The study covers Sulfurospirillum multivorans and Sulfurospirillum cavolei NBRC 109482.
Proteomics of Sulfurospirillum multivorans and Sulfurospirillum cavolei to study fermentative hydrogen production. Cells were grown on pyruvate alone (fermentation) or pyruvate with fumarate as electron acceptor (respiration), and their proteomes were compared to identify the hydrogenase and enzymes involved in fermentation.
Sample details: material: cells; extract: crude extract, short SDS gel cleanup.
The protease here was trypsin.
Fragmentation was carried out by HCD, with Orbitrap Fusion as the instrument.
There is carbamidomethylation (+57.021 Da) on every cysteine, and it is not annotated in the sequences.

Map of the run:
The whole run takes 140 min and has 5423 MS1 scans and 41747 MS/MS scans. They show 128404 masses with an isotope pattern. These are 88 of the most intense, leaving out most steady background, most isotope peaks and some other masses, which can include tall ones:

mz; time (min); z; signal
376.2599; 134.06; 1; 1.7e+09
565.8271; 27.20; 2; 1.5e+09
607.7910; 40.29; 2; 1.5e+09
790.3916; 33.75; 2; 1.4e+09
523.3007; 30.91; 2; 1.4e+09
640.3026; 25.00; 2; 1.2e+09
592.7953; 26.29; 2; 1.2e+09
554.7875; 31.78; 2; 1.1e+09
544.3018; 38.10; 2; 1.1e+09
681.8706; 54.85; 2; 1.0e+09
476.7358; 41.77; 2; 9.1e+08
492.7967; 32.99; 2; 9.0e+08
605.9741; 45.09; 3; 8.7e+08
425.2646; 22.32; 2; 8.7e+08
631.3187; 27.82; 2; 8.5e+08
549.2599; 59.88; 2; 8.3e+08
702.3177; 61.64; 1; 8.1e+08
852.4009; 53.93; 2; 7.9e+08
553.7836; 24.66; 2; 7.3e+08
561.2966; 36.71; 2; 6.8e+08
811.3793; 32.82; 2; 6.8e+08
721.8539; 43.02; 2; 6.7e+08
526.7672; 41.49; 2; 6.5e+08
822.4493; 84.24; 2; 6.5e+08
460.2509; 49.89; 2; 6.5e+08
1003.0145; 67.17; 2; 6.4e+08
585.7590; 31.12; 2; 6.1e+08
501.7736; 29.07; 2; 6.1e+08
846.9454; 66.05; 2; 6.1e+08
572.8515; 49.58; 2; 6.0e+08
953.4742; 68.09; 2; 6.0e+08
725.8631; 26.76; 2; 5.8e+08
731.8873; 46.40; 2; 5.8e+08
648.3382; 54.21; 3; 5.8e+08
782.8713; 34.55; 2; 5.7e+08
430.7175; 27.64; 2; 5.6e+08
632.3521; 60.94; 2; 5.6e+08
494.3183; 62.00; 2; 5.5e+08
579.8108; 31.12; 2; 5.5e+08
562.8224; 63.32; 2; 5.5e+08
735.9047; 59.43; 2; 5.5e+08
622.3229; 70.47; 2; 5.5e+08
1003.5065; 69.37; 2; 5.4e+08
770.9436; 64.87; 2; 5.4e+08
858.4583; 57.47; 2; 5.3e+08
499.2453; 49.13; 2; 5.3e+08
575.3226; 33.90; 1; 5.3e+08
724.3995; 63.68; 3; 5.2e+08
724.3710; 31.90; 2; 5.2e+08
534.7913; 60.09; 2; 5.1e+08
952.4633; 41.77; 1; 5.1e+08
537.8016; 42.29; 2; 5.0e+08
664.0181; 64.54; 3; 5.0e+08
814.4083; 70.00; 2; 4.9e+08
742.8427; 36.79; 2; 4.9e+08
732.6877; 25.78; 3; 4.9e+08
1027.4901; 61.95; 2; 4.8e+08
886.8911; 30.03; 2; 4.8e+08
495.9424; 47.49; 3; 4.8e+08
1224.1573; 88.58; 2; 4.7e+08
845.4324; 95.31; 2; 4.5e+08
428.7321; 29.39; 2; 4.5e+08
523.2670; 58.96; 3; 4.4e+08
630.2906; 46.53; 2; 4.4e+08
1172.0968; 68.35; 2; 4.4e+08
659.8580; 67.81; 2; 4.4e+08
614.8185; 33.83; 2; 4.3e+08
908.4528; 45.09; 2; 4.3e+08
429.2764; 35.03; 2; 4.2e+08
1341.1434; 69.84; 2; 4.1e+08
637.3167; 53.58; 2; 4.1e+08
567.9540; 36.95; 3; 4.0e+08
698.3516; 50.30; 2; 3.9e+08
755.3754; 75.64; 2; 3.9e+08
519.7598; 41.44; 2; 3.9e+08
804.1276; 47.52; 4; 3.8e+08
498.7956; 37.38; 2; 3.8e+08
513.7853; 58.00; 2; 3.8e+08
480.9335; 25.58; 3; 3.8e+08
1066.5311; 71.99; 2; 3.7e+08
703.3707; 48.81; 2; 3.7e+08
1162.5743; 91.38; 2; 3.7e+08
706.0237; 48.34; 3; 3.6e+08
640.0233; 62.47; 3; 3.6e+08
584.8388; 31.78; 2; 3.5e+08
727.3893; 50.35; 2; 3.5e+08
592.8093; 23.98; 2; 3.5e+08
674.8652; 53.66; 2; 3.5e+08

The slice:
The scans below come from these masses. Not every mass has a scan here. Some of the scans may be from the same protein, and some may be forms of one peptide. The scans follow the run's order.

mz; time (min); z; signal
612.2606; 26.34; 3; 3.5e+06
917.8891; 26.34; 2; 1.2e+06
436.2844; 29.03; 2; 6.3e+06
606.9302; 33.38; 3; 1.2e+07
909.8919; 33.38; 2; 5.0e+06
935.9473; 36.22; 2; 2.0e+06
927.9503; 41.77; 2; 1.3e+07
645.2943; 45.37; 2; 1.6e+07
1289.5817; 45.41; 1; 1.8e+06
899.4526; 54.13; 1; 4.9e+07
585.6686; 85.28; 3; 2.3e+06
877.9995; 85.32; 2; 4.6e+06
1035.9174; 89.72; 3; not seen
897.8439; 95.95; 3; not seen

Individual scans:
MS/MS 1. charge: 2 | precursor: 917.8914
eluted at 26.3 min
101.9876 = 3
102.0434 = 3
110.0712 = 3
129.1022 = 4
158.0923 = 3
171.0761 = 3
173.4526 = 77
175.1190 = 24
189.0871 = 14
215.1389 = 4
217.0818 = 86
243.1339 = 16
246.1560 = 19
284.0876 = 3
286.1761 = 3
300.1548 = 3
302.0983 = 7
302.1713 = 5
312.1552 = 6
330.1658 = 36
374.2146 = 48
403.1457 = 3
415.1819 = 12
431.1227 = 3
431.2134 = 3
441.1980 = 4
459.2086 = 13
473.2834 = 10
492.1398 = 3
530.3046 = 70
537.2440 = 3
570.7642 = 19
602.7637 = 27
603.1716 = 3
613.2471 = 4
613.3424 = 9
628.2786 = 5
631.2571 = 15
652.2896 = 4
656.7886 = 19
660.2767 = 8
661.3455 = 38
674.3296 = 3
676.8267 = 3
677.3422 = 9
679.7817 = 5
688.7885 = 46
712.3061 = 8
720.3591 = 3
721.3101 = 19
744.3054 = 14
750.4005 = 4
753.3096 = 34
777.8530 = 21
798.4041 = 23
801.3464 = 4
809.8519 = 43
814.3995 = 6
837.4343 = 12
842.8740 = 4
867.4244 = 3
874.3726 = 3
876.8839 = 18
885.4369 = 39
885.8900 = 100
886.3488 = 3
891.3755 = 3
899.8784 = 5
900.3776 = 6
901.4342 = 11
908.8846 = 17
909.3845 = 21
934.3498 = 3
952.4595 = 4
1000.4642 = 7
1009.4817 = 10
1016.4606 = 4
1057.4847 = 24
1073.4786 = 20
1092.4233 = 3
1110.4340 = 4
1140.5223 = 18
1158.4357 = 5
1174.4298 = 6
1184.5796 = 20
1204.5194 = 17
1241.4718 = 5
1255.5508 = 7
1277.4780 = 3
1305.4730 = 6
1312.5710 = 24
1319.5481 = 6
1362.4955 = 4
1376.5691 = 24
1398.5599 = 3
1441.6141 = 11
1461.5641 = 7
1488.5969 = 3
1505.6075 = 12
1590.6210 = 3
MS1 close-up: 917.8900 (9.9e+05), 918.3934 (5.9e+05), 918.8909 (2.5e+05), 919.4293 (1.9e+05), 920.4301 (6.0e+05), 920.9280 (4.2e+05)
Ranked matches:
1. SEIEGDM[Oxidation]GDSHMGVQAR (secure)
Labelled peaks:
175.12	y1
246.16	y2
374.21	y3
473.28	y4
530.30	y5
661.35	y6
798.40	y7
885.44	y8
1000.46	y9
1057.48	y10
1204.52	y11
602.76	y11^2
1319.55	y12
660.28	y12^2
1376.57	y13
688.79	y13^2
1505.61	y14
753.31	y14^2
809.85	y15^2
874.37	y16^2
217.08	b2
330.17	b3
459.21	b4
631.26	b6
1174.43	b11
1305.47	b12
1362.50	b13
1461.56	b14
158.09	y1-17
867.42	y8-18
1140.52	y11-64
570.76	y11-64^2
1255.55	y12-64
628.28	y12-64^2
1312.57	y13-64
656.79	y13-64^2
679.78	y13-18^2
1441.61	y14-64
1488.60	y14-17
721.31	y14-64^2
744.31	y14-18^2
777.85	y15-64^2
312.16	b3-18
441.20	b4-18
613.25	b6-18
886.35	b9-64
1110.43	b11-64
1241.47	b12-64
189.09	a2
302.17	a3
431.21	a4
1277.48	a12
885.89	precursor-64^2
908.88	precursor-18^2
215.14	EI-28 internal
243.13	EI internal
284.09	EGD-18 internal
300.15	IEG internal
302.10	EGD internal
415.18	IEGD internal
110.07	imm. H
909.38	precursor-18^2 iso1

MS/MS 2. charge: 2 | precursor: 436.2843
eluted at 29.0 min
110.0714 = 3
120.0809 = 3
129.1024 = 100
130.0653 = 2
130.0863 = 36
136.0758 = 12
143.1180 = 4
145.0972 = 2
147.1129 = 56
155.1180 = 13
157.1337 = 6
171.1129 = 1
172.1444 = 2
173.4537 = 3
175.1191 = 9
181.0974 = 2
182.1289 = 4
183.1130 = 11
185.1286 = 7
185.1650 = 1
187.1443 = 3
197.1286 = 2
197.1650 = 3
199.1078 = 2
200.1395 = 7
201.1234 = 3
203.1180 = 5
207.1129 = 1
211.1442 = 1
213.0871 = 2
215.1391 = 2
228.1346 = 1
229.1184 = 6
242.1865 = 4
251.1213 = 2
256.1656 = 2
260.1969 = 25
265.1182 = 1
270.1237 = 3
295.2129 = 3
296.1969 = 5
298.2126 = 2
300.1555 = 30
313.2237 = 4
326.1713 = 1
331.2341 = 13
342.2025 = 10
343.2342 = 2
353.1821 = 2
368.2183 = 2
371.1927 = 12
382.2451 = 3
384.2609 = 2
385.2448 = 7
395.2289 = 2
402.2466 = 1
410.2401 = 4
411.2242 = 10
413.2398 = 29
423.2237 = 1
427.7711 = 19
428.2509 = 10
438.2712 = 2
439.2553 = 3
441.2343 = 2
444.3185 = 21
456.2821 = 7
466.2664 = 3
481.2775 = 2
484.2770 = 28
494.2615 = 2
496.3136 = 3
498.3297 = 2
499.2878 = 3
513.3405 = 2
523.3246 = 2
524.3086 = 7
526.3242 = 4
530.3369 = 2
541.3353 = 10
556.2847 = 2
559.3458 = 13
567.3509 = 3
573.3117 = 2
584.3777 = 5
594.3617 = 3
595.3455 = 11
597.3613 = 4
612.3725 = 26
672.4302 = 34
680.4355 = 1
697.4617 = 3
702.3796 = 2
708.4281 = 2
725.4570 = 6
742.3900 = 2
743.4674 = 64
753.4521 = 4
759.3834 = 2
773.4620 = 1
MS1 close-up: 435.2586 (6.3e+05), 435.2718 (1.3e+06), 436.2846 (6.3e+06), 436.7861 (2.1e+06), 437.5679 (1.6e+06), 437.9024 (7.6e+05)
Ranked matches:
1. KALDLAIK (secure)
Labelled peaks:
147.11	y1
260.20	y2
331.23	y3
444.32	y4
559.35	y5
672.43	y6
743.47	y7
200.14	b2
313.22	b3
428.25	b4
541.34	b5
612.37	b6
725.46	b7
129.10	y1-18
130.09	y1-17
242.19	y2-18
182.13	b2-18
183.11	b2-17
295.21	b3-18
296.20	b3-17
410.24	b4-18
411.22	b4-17
523.32	b5-18
524.31	b5-17
594.36	b6-18
595.35	b6-17
708.43	b7-17
172.14	a2
513.34	a5
584.38	a6
697.46	a7
427.77	precursor-17^2
157.13	AL-28 internal
185.13	AL internal
201.12	LD-28 internal
229.12	LD internal
298.21	LAI internal
300.16	ALD internal
342.20	LDL internal
413.24	ALDL internal

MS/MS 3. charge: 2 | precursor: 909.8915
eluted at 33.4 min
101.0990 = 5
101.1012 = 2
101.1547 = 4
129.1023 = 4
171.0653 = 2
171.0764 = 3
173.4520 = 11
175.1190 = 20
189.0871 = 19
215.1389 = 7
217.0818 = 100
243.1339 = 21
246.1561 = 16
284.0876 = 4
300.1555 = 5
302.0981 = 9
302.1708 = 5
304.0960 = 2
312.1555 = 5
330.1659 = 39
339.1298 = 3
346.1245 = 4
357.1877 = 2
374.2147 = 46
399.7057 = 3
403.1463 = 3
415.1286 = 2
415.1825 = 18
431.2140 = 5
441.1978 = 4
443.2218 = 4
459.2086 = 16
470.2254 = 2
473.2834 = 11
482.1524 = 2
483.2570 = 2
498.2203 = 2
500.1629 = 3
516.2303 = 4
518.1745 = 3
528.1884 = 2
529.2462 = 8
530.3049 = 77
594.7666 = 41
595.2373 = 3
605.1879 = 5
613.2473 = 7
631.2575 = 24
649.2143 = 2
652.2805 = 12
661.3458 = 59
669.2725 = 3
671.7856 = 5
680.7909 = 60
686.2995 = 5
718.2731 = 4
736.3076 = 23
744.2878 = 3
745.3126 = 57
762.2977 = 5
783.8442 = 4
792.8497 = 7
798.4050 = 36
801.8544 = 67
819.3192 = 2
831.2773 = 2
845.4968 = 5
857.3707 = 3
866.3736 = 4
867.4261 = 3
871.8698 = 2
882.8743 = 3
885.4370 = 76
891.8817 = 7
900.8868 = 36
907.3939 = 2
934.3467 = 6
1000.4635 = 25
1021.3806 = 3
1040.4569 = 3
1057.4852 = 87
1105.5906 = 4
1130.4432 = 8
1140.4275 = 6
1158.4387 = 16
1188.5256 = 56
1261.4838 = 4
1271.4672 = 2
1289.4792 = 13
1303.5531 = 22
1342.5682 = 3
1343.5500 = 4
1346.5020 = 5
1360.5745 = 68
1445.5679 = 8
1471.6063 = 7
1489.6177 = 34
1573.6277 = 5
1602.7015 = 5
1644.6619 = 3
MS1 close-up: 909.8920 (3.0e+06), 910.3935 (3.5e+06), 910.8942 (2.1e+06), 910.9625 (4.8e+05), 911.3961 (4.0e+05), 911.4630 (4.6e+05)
Compared with scan 1, this peptide measures about 16.00 Da lighter. Recurring here: that scan's y3, y4, y5, y6, y7, y8, y9 and y10. Shifted by that mass: that scan's b11 to 1158.44, b12 to 1289.48, b13 to 1346.50, b14 to 1445.57, y11 to 1188.53.
Ranked matches:
1. SEIEGDMGDSHMGVQAR (secure)
Labelled peaks:
175.12	y1
246.16	y2
374.21	y3
473.28	y4
530.30	y5
661.35	y6
798.41	y7
885.44	y8
443.22	y8^2
1000.46	y9
1057.49	y10
529.25	y10^2
1188.53	y11
594.77	y11^2
1303.55	y12
652.28	y12^2
1360.57	y13
680.79	y13^2
1489.62	y14
745.31	y14^2
1602.70	y15
801.85	y15^2
866.37	y16^2
217.08	b2
330.17	b3
459.21	b4
516.23	b5
631.26	b6
762.30	b7
819.32	b8
934.35	b9
1021.38	b10
1158.44	b11
1289.48	b12
1346.50	b13
1445.57	b14
1573.63	b15
1644.66	b16
357.19	y3-17
867.43	y8-18
1040.46	y10-17
1342.57	y13-18
1343.55	y13-17
671.79	y13-18^2
1471.61	y14-18
736.31	y14-18^2
792.85	y15-18^2
857.37	y16-18^2
312.16	b3-18
441.20	b4-18
498.22	b5-18
613.25	b6-18
744.29	b7-18
1140.43	b11-18
1271.47	b12-18
189.09	a2
302.17	a3
431.21	a4
1130.44	a11
1261.48	a12
900.89	precursor-18^2
215.14	EI-28 internal
243.13	EI internal
284.09	EGD-18 internal
300.16	IEG internal
302.10	EGD internal
304.10	GDM internal
415.18	IEGD internal

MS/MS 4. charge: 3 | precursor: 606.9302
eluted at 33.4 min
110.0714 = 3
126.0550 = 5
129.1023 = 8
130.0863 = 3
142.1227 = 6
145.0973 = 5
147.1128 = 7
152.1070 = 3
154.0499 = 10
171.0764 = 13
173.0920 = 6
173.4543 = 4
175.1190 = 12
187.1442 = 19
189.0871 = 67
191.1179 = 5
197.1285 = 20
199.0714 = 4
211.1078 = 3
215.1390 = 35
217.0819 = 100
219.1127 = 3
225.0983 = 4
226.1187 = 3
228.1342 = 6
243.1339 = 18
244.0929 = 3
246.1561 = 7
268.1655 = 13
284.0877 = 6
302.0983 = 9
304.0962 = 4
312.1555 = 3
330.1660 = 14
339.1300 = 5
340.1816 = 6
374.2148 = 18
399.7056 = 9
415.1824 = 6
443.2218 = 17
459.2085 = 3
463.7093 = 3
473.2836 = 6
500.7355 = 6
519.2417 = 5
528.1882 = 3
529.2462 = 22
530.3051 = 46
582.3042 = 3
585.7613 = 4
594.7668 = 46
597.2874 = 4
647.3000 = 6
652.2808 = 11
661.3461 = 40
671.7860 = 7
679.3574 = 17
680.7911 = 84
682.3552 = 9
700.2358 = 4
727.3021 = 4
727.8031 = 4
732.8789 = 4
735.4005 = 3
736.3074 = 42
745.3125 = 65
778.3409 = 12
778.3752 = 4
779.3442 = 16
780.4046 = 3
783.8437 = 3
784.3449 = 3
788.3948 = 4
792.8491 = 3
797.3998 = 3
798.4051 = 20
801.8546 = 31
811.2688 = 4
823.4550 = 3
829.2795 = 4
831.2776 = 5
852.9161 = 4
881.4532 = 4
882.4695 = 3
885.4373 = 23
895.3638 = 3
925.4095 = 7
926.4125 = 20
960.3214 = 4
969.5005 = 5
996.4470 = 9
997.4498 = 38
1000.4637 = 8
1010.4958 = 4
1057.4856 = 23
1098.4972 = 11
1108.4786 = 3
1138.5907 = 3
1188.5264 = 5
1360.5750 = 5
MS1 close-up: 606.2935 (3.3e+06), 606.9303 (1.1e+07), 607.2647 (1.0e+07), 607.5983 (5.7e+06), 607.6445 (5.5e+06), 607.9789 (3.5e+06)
The same neutral mass as scan 3, in a different charge state and at about the same time. Recurring here: scan 3's y10^2, y11, y11^2, y12^2, y13, y13^2, y14^2 and y15^2.
Ranked matches:
1. SEIEGDMGDSHMGVQAR (secure)
Labelled peaks:
175.12	y1
246.16	y2
374.21	y3
473.28	y4
530.31	y5
661.35	y6
798.41	y7
399.71	y7^2
885.44	y8
443.22	y8^2
1000.46	y9
500.74	y9^2
1057.49	y10
529.25	y10^2
1188.53	y11
594.77	y11^2
652.28	y12^2
1360.58	y13
680.79	y13^2
745.31	y14^2
801.85	y15^2
217.08	b2
330.17	b3
459.21	b4
585.76	y11-18^2
671.79	y13-18^2
736.31	y14-18^2
792.85	y15-18^2
199.07	b2-18
312.16	b3-18
189.09	a2
225.10	SH internal
228.13	VQ internal
243.13	EI internal
284.09	EGD-18 internal
302.10	EGD internal
304.10	GDM internal
415.18	IEGD internal
110.07	imm. H
Probably co-isolated: LTAFMQNEEK, 2+, precursor 605.79. Ions: y1 147.11, b2 215.14, y4 519.24, y5 647.30, y6 778.34, y7 925.41, y8 996.45

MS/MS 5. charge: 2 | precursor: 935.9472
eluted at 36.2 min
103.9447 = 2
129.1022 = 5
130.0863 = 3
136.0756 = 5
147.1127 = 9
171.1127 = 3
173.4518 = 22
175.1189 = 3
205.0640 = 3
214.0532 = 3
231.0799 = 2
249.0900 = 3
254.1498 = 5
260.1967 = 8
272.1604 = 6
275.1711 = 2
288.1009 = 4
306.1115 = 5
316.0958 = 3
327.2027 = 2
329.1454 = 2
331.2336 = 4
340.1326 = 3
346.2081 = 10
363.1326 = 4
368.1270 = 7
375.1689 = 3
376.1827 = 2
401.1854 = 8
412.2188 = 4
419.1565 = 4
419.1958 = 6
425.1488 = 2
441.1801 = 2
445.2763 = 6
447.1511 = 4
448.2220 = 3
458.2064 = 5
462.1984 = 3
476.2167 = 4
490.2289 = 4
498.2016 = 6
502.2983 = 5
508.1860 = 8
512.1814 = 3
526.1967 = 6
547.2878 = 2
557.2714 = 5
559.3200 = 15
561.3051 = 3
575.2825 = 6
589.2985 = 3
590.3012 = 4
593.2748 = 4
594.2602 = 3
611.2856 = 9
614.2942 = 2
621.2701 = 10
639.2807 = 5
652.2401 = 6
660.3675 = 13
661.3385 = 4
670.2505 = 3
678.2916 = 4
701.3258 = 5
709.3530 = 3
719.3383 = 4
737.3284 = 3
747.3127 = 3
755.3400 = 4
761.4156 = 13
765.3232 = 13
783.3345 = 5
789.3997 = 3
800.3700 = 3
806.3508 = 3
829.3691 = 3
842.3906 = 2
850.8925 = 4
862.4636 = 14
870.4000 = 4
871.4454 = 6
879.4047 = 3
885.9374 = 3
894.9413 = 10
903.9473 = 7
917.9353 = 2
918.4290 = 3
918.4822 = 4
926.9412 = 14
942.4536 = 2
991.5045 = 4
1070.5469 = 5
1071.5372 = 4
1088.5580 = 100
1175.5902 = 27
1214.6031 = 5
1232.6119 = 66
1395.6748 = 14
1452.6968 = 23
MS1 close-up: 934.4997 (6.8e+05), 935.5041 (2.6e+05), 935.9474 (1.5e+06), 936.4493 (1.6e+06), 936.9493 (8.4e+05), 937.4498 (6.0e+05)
Ranked matches:
1. IGTM[Oxidation]GYGSPETTTGGNALK (secure)
Labelled peaks:
147.11	y1
260.20	y2
331.23	y3
445.28	y4
502.30	y5
559.32	y6
660.37	y7
761.42	y8
862.46	y9
991.50	y10
1088.56	y11
1175.59	y12
1232.61	y13
1395.67	y14
1452.70	y15
800.37	y16^2
850.89	y17^2
879.40	y18^2
171.11	b2
272.16	b3
419.20	b4
476.22	b5
639.28	b6
783.33	b8
129.10	y1-18
130.09	y1-17
1070.55	y11-18
1071.54	y11-17
1214.60	y13-18
870.40	y18-18^2
254.15	b3-18
401.19	b4-18
412.22	b5-64
458.21	b5-18
575.28	b6-64
621.27	b6-18
678.29	b7-18
719.34	b8-64
765.32	b8-18
448.22	a5
611.29	a6
755.34	a8
903.95	precursor-64^2
926.94	precursor-18^2
205.06	M[Oxidation]G internal
231.08	TM[Oxidation]-18 internal
249.09	TM[Oxidation] internal
288.10	GTM[Oxidation]-18 internal
306.11	GTM[Oxidation] internal
363.13	GTM[Oxidation]G internal
368.13	M[Oxidation]GY internal
425.15	M[Oxidation]GYG internal
136.08	imm. Y

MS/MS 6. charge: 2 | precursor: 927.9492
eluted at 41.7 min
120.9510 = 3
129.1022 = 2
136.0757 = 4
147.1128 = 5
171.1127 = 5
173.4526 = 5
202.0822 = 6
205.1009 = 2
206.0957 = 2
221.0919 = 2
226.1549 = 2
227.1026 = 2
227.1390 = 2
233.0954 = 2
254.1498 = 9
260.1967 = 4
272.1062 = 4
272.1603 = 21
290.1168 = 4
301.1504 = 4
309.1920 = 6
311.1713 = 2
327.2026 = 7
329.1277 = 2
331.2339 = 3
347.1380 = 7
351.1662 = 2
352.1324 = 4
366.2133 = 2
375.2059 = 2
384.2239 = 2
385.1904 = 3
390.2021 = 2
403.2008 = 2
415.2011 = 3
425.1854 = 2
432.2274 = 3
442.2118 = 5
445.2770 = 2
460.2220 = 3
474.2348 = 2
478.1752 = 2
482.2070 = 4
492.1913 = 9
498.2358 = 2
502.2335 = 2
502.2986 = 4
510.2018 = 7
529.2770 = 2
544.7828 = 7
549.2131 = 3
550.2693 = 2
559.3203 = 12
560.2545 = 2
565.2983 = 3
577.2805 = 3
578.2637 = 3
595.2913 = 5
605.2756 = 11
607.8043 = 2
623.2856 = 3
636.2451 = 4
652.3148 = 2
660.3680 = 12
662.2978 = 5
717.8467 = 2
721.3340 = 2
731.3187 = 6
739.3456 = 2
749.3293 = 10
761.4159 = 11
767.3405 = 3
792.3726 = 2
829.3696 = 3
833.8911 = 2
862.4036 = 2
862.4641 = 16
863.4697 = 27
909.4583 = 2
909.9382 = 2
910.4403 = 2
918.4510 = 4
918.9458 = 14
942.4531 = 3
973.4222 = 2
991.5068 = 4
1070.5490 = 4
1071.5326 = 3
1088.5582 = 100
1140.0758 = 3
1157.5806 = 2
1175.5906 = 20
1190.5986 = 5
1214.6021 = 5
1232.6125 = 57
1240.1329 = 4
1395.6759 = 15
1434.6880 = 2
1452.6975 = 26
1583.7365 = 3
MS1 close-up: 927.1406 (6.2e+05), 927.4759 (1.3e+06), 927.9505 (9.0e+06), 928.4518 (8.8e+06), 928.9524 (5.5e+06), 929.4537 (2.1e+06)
Relative to scan 5, this peptide measures about 16.00 Da lighter. Shared peaks include that scan's y8, y9, y10, y11, y12, y13, y14 and y15. Moved by the same mass, divided by the ion's charge: that scan's b4 to 403.20, b5 to 460.22, b6 to 623.29, b8 to 767.34, y16^2 to 792.37.
Ranked matches:
1. IGTMGYGSPETTTGGNALK (secure)
Labelled peaks:
147.11	y1
260.20	y2
331.23	y3
445.28	y4
502.30	y5
559.32	y6
660.37	y7
761.42	y8
862.46	y9
991.51	y10
1088.56	y11
544.78	y11^2
1175.59	y12
1232.61	y13
1395.68	y14
1452.70	y15
1583.74	y16
792.37	y16^2
171.11	b2
272.16	b3
403.20	b4
460.22	b5
623.29	b6
767.34	b8
129.10	y1-18
1070.55	y11-18
1071.53	y11-17
1157.58	y12-18
1214.60	y13-18
607.80	y13-18^2
1434.69	y15-18
717.85	y15-18^2
833.89	y17-18^2
862.40	y18-18^2
254.15	b3-18
385.19	b4-18
442.21	b5-18
605.28	b6-18
662.30	b7-18
749.33	b8-18
375.21	a4
432.23	a5
595.29	a6
739.35	a8
918.95	precursor-18^2
205.10	TM-28 internal
221.09	GY internal
227.10	PE internal
233.10	TM internal
272.11	GTM-18 internal
290.12	GTM internal
347.14	GTMG internal
352.13	MGY internal
136.08	imm. Y

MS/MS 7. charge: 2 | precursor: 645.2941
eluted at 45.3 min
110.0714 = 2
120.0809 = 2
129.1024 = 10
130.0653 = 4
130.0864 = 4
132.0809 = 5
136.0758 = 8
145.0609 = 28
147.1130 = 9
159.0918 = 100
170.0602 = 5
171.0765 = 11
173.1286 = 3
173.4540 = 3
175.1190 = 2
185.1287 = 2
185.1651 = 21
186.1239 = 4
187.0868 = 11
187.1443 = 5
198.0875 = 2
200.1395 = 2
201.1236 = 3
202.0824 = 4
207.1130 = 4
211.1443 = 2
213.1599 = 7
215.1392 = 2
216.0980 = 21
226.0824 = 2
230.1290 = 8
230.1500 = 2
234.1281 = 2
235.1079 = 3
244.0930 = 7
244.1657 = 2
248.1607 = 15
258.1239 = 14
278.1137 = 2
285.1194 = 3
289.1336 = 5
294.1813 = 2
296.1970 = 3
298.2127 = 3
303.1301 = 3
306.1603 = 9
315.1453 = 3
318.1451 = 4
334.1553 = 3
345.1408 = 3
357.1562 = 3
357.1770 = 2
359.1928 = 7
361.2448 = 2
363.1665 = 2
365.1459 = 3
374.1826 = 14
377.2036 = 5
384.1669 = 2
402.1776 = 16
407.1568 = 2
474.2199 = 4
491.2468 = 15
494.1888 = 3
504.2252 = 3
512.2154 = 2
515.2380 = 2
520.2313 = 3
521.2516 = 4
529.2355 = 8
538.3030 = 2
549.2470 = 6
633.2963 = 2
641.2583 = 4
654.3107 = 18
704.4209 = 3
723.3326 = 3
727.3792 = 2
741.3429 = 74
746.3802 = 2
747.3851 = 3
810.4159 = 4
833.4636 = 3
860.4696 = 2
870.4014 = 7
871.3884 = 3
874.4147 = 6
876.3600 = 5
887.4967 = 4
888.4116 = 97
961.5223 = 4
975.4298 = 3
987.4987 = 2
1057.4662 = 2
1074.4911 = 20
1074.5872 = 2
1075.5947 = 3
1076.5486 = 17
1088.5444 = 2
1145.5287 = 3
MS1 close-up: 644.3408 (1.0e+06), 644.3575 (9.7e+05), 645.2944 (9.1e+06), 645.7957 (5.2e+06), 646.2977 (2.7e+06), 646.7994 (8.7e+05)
Ranked matches:
1. SGAWFSYNETK (secure)
Labelled peaks:
147.11	y1
248.16	y2
377.20	y3
491.25	y4
654.31	y5
741.34	y6
888.41	y7
1074.49	y8
1145.53	y9
145.06	b2
216.10	b3
402.18	b4
549.25	b5
129.10	y1-18
130.09	y1-17
230.15	y2-18
359.19	y3-18
474.22	y4-17
723.33	y6-18
870.40	y7-18
871.39	y7-17
1057.47	y8-17
529.24	y8-17^2
198.09	b3-18
384.17	b4-18
374.18	a4
521.25	a5
207.11	FS-28 internal
226.08	NE-18 internal
230.13	AW-28 internal
235.11	FS internal
244.09	NE internal
258.12	AW internal
278.11	YN internal
306.16	WF-28 internal
315.15	GAW internal
334.16	WF internal
345.14	NET internal
365.15	SYN internal
407.16	YNE internal
494.19	SYNE internal
512.22	FSYN internal
120.08	imm. F
136.08	imm. Y
159.09	imm. W

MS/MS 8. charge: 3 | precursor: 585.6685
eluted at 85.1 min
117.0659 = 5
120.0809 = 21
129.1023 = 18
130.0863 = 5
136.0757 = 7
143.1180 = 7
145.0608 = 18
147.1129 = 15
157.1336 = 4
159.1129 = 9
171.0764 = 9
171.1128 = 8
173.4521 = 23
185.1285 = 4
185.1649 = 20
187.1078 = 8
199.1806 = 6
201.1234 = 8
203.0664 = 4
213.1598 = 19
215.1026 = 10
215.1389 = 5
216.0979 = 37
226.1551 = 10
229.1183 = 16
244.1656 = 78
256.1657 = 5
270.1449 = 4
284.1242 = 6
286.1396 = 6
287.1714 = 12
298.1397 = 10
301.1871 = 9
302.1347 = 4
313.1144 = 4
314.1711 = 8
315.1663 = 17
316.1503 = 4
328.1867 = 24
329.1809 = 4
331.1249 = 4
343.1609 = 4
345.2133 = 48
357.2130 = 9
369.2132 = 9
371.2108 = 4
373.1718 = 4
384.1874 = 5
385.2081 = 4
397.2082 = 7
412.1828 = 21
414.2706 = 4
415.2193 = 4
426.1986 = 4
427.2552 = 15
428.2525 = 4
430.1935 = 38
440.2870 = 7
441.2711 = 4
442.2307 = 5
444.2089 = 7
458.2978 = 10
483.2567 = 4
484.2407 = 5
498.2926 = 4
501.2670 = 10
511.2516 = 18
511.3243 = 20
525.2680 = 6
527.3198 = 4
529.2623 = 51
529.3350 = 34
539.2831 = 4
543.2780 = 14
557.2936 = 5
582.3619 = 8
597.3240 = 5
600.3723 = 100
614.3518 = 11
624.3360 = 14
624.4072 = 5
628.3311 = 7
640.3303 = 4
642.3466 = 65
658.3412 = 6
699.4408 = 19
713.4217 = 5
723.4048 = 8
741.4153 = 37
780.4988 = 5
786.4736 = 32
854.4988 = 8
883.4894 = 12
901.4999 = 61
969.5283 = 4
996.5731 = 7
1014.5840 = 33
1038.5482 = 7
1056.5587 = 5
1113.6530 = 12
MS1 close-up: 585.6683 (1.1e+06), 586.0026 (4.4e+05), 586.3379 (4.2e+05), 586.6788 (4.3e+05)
Ranked matches:
1. SGAVDVIVIDSVAALTPK (secure)
Labelled peaks:
147.11	y1
244.17	y2
345.21	y3
458.30	y4
529.34	y5
600.37	y6
699.44	y7
786.47	y8
901.50	y9
1014.58	y10
1113.65	y11
145.06	b2
216.10	b3
315.17	b4
430.19	b5
529.26	b6
642.35	b7
741.42	b8
854.50	b9
969.53	b10
1056.56	b11
129.10	y1-18
130.09	y1-17
226.16	y2-18
328.19	y3-17
440.29	y4-18
441.27	y4-17
511.32	y5-18
256.17	y5-18^2
582.36	y6-18
883.49	y9-18
996.57	y10-18
412.18	b5-18
511.25	b6-18
624.34	b7-18
723.40	b8-18
1038.55	b11-18
117.07	a2
287.17	a4
501.27	a6
614.35	a7
713.42	a8
143.12	AV-28 internal
157.13	AL-28 internal
159.11	SV-28 internal
171.11	AV internal
185.13	AL internal
185.16	VI-28 internal
187.11	SV internal
201.12	ID-28 internal
203.07	DS internal
213.16	VI internal
215.10	VD internal
215.14	LT internal
229.12	ID internal
284.12	DSV-18 internal
286.14	AVD internal
298.14	IDS-18 internal
302.13	DSV internal
314.17	VDV internal
316.15	IDS internal
329.18	SVAA internal
343.16	GAVD internal
357.21	AALT internal
373.17	DSVA internal
385.21	AVDV internal
415.22	VIDS internal
427.26	VDVI internal

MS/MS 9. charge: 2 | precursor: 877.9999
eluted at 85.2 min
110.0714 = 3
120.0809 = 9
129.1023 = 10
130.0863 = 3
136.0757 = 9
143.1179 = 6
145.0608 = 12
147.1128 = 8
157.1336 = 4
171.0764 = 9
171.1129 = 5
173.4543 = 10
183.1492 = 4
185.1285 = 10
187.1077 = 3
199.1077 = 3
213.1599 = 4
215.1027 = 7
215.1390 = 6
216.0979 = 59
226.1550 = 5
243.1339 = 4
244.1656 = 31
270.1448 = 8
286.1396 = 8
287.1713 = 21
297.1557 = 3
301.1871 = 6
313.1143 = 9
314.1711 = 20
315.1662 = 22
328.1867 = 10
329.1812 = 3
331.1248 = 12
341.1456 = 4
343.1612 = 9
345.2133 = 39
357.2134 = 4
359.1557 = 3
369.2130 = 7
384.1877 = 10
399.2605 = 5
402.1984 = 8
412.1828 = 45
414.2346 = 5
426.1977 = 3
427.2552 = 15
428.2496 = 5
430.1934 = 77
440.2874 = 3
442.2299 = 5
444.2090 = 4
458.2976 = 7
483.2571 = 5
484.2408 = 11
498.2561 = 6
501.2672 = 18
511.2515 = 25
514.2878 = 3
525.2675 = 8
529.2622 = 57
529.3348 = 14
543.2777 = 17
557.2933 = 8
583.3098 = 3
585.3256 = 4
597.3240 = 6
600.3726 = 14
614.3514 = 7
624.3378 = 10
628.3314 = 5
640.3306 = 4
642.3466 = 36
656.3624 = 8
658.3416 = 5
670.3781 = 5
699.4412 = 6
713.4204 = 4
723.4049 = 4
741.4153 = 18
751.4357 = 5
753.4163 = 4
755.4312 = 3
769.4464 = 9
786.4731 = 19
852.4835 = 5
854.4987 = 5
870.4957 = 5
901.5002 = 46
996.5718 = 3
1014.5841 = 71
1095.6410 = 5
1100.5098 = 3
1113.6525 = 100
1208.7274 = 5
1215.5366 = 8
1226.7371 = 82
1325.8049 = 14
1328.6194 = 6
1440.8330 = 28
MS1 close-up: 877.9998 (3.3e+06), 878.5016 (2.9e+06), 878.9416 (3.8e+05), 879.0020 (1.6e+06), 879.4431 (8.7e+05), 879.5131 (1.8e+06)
The same neutral mass as scan 8, in a different charge state and at about the same time. The peaks in common include scan 8's y4, y5, y6, y7, y8, y9, y10 and y11.
Ranked matches:
1. SGAVDVIVIDSVAALTPK (secure)
Labelled peaks:
147.11	y1
244.17	y2
345.21	y3
458.30	y4
529.33	y5
600.37	y6
699.44	y7
786.47	y8
901.50	y9
1014.58	y10
1113.65	y11
1226.74	y12
1325.80	y13
1440.83	y14
145.06	b2
216.10	b3
315.17	b4
430.19	b5
529.26	b6
642.35	b7
741.42	b8
854.50	b9
129.10	y1-18
130.09	y1-17
226.16	y2-18
328.19	y3-17
440.29	y4-18
769.45	y8-17
996.57	y10-18
1095.64	y11-18
1208.73	y12-18
297.16	b4-18
412.18	b5-18
511.25	b6-18
624.34	b7-18
723.40	b8-18
287.17	a4
402.20	a5
501.27	a6
614.35	a7
713.42	a8
143.12	AV-28 internal
157.13	AL-28 internal
171.11	AV internal
185.13	AL internal
187.11	SV internal
199.11	TP internal
213.16	VI internal
215.10	VD internal
215.14	LT internal
286.14	AVD internal
314.17	VDV internal
329.18	SVAA internal
343.16	GAVD internal
357.21	AALT internal
427.26	VDVI internal

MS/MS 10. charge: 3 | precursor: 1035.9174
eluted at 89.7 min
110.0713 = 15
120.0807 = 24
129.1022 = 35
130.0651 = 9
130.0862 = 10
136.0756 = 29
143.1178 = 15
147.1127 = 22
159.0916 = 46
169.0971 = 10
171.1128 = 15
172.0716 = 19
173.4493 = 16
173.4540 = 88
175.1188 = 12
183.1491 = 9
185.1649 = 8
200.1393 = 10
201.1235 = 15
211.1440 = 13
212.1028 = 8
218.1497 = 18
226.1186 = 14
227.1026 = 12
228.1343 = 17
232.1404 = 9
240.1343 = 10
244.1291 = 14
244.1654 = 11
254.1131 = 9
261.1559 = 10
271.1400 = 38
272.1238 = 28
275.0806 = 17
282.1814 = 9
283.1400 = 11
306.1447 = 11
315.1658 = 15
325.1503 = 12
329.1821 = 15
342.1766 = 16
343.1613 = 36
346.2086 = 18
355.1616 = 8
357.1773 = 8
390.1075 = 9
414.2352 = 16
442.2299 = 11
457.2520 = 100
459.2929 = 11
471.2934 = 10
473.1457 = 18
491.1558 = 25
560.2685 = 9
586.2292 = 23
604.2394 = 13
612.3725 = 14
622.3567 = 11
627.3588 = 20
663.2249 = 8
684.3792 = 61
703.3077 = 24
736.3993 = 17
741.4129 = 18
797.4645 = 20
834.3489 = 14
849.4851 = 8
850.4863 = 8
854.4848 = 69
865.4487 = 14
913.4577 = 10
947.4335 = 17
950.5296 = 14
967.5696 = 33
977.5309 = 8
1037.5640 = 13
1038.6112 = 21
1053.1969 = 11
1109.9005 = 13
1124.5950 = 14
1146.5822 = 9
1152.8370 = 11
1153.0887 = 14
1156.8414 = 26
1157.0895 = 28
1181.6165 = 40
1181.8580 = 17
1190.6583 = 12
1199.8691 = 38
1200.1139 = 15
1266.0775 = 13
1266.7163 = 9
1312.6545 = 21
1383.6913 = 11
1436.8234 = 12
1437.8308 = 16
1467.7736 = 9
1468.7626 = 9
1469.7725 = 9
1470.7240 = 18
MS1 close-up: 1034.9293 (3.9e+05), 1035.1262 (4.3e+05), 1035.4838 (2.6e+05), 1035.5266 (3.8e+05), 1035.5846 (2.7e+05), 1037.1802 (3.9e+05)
Ranked matches:
1. LGDKVVEPIASISTGSIGLDLALGIGGIPQGR via the M+2 peak (probable)
Labelled peaks:
175.12	y1
232.14	y2
457.25	y4
627.36	y6
684.38	y7
797.46	y8
854.48	y9
967.57	y10
1038.61	y11
1266.72	y13
1436.82	y15
171.11	b2
414.24	b4
612.37	b6
741.41	b7
143.12	a2
228.13	GIG internal
282.18	PIA internal
283.14	PQG internal
315.17	GSIG internal
1437.83	y15 iso1

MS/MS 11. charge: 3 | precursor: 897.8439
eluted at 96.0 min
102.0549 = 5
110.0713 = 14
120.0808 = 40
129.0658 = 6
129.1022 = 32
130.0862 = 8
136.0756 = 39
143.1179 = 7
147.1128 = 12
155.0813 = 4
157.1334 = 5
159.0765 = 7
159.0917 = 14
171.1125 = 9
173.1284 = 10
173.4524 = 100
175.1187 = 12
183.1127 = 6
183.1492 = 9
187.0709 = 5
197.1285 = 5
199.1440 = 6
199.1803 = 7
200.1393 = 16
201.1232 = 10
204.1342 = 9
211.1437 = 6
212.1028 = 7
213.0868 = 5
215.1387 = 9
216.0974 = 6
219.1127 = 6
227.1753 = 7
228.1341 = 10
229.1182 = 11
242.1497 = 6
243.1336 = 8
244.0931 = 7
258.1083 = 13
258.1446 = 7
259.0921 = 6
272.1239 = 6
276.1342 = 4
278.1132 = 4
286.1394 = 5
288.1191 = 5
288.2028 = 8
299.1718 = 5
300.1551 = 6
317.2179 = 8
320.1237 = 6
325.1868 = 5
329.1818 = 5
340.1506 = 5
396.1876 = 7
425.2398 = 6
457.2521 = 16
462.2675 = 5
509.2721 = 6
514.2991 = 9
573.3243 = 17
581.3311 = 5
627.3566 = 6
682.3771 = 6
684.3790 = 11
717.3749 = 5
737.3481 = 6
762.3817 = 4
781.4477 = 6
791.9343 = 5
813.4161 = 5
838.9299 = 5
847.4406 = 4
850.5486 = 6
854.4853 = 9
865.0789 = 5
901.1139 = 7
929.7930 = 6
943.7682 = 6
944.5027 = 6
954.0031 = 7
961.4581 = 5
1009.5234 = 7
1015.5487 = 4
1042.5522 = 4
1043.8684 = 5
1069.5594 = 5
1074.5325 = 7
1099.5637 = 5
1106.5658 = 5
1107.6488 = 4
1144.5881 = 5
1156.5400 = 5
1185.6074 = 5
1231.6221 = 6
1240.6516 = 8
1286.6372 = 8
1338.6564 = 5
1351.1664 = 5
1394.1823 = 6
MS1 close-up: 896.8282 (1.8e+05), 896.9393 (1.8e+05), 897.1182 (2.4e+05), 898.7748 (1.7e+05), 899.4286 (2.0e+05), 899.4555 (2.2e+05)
Ranked matches:
1. VVEPIASISTGSIGLDLALGIGGIPQGR via the M+1 peak (favoured)
2. VVEPIASISTGSLGLDLALGIGGIPQGR via the M+1 peak (outside chance)
Leucine and isoleucine cannot be told apart here.
Labelled peaks for the first candidate:
175.12	y1
457.25	y4
627.36	y6
684.38	y7
854.49	y9
199.14	b2
425.24	b4
102.05	imm. E

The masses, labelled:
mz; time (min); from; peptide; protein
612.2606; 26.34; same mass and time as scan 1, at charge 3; SEIEGDM[Oxidation]GDSHMGVQAR; recA
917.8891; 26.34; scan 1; SEIEGDM[Oxidation]GDSHMGVQAR; recA
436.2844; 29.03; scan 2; KALDLAIK; recA
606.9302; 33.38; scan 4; SEIEGDMGDSHMGVQAR; recA
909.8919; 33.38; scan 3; SEIEGDMGDSHMGVQAR; recA
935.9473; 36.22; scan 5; IGTM[Oxidation]GYGSPETTTGGNALK; recA
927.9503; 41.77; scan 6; IGTMGYGSPETTTGGNALK; recA
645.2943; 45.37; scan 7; SGAWFSYNETK; recA
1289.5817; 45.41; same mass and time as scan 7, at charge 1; SGAWFSYNETK; recA
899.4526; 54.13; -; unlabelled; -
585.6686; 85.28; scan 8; SGAVDVIVIDSVAALTPK; recA
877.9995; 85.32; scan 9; SGAVDVIVIDSVAALTPK; recA
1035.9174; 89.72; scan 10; LGDKVVEPIASISTGSIGLDLALGIGGIPQGR via the M+2 peak; recA
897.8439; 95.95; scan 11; VVEPIASISTGSIGLDLALGIGGIPQGR via the M+1 peak (uncertain); recA, if the peptide is right

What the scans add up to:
- Scans 1, 2, 3, 4, 5, 6, 7, 8, 9 and 10: 6 peptides of Protein RecA (recA, A0AA86E432). These scans cover residues 9-16, 30-61, 136-170, 200-218 and 289-299 of its 347 residues. Scan 11 may belong here too.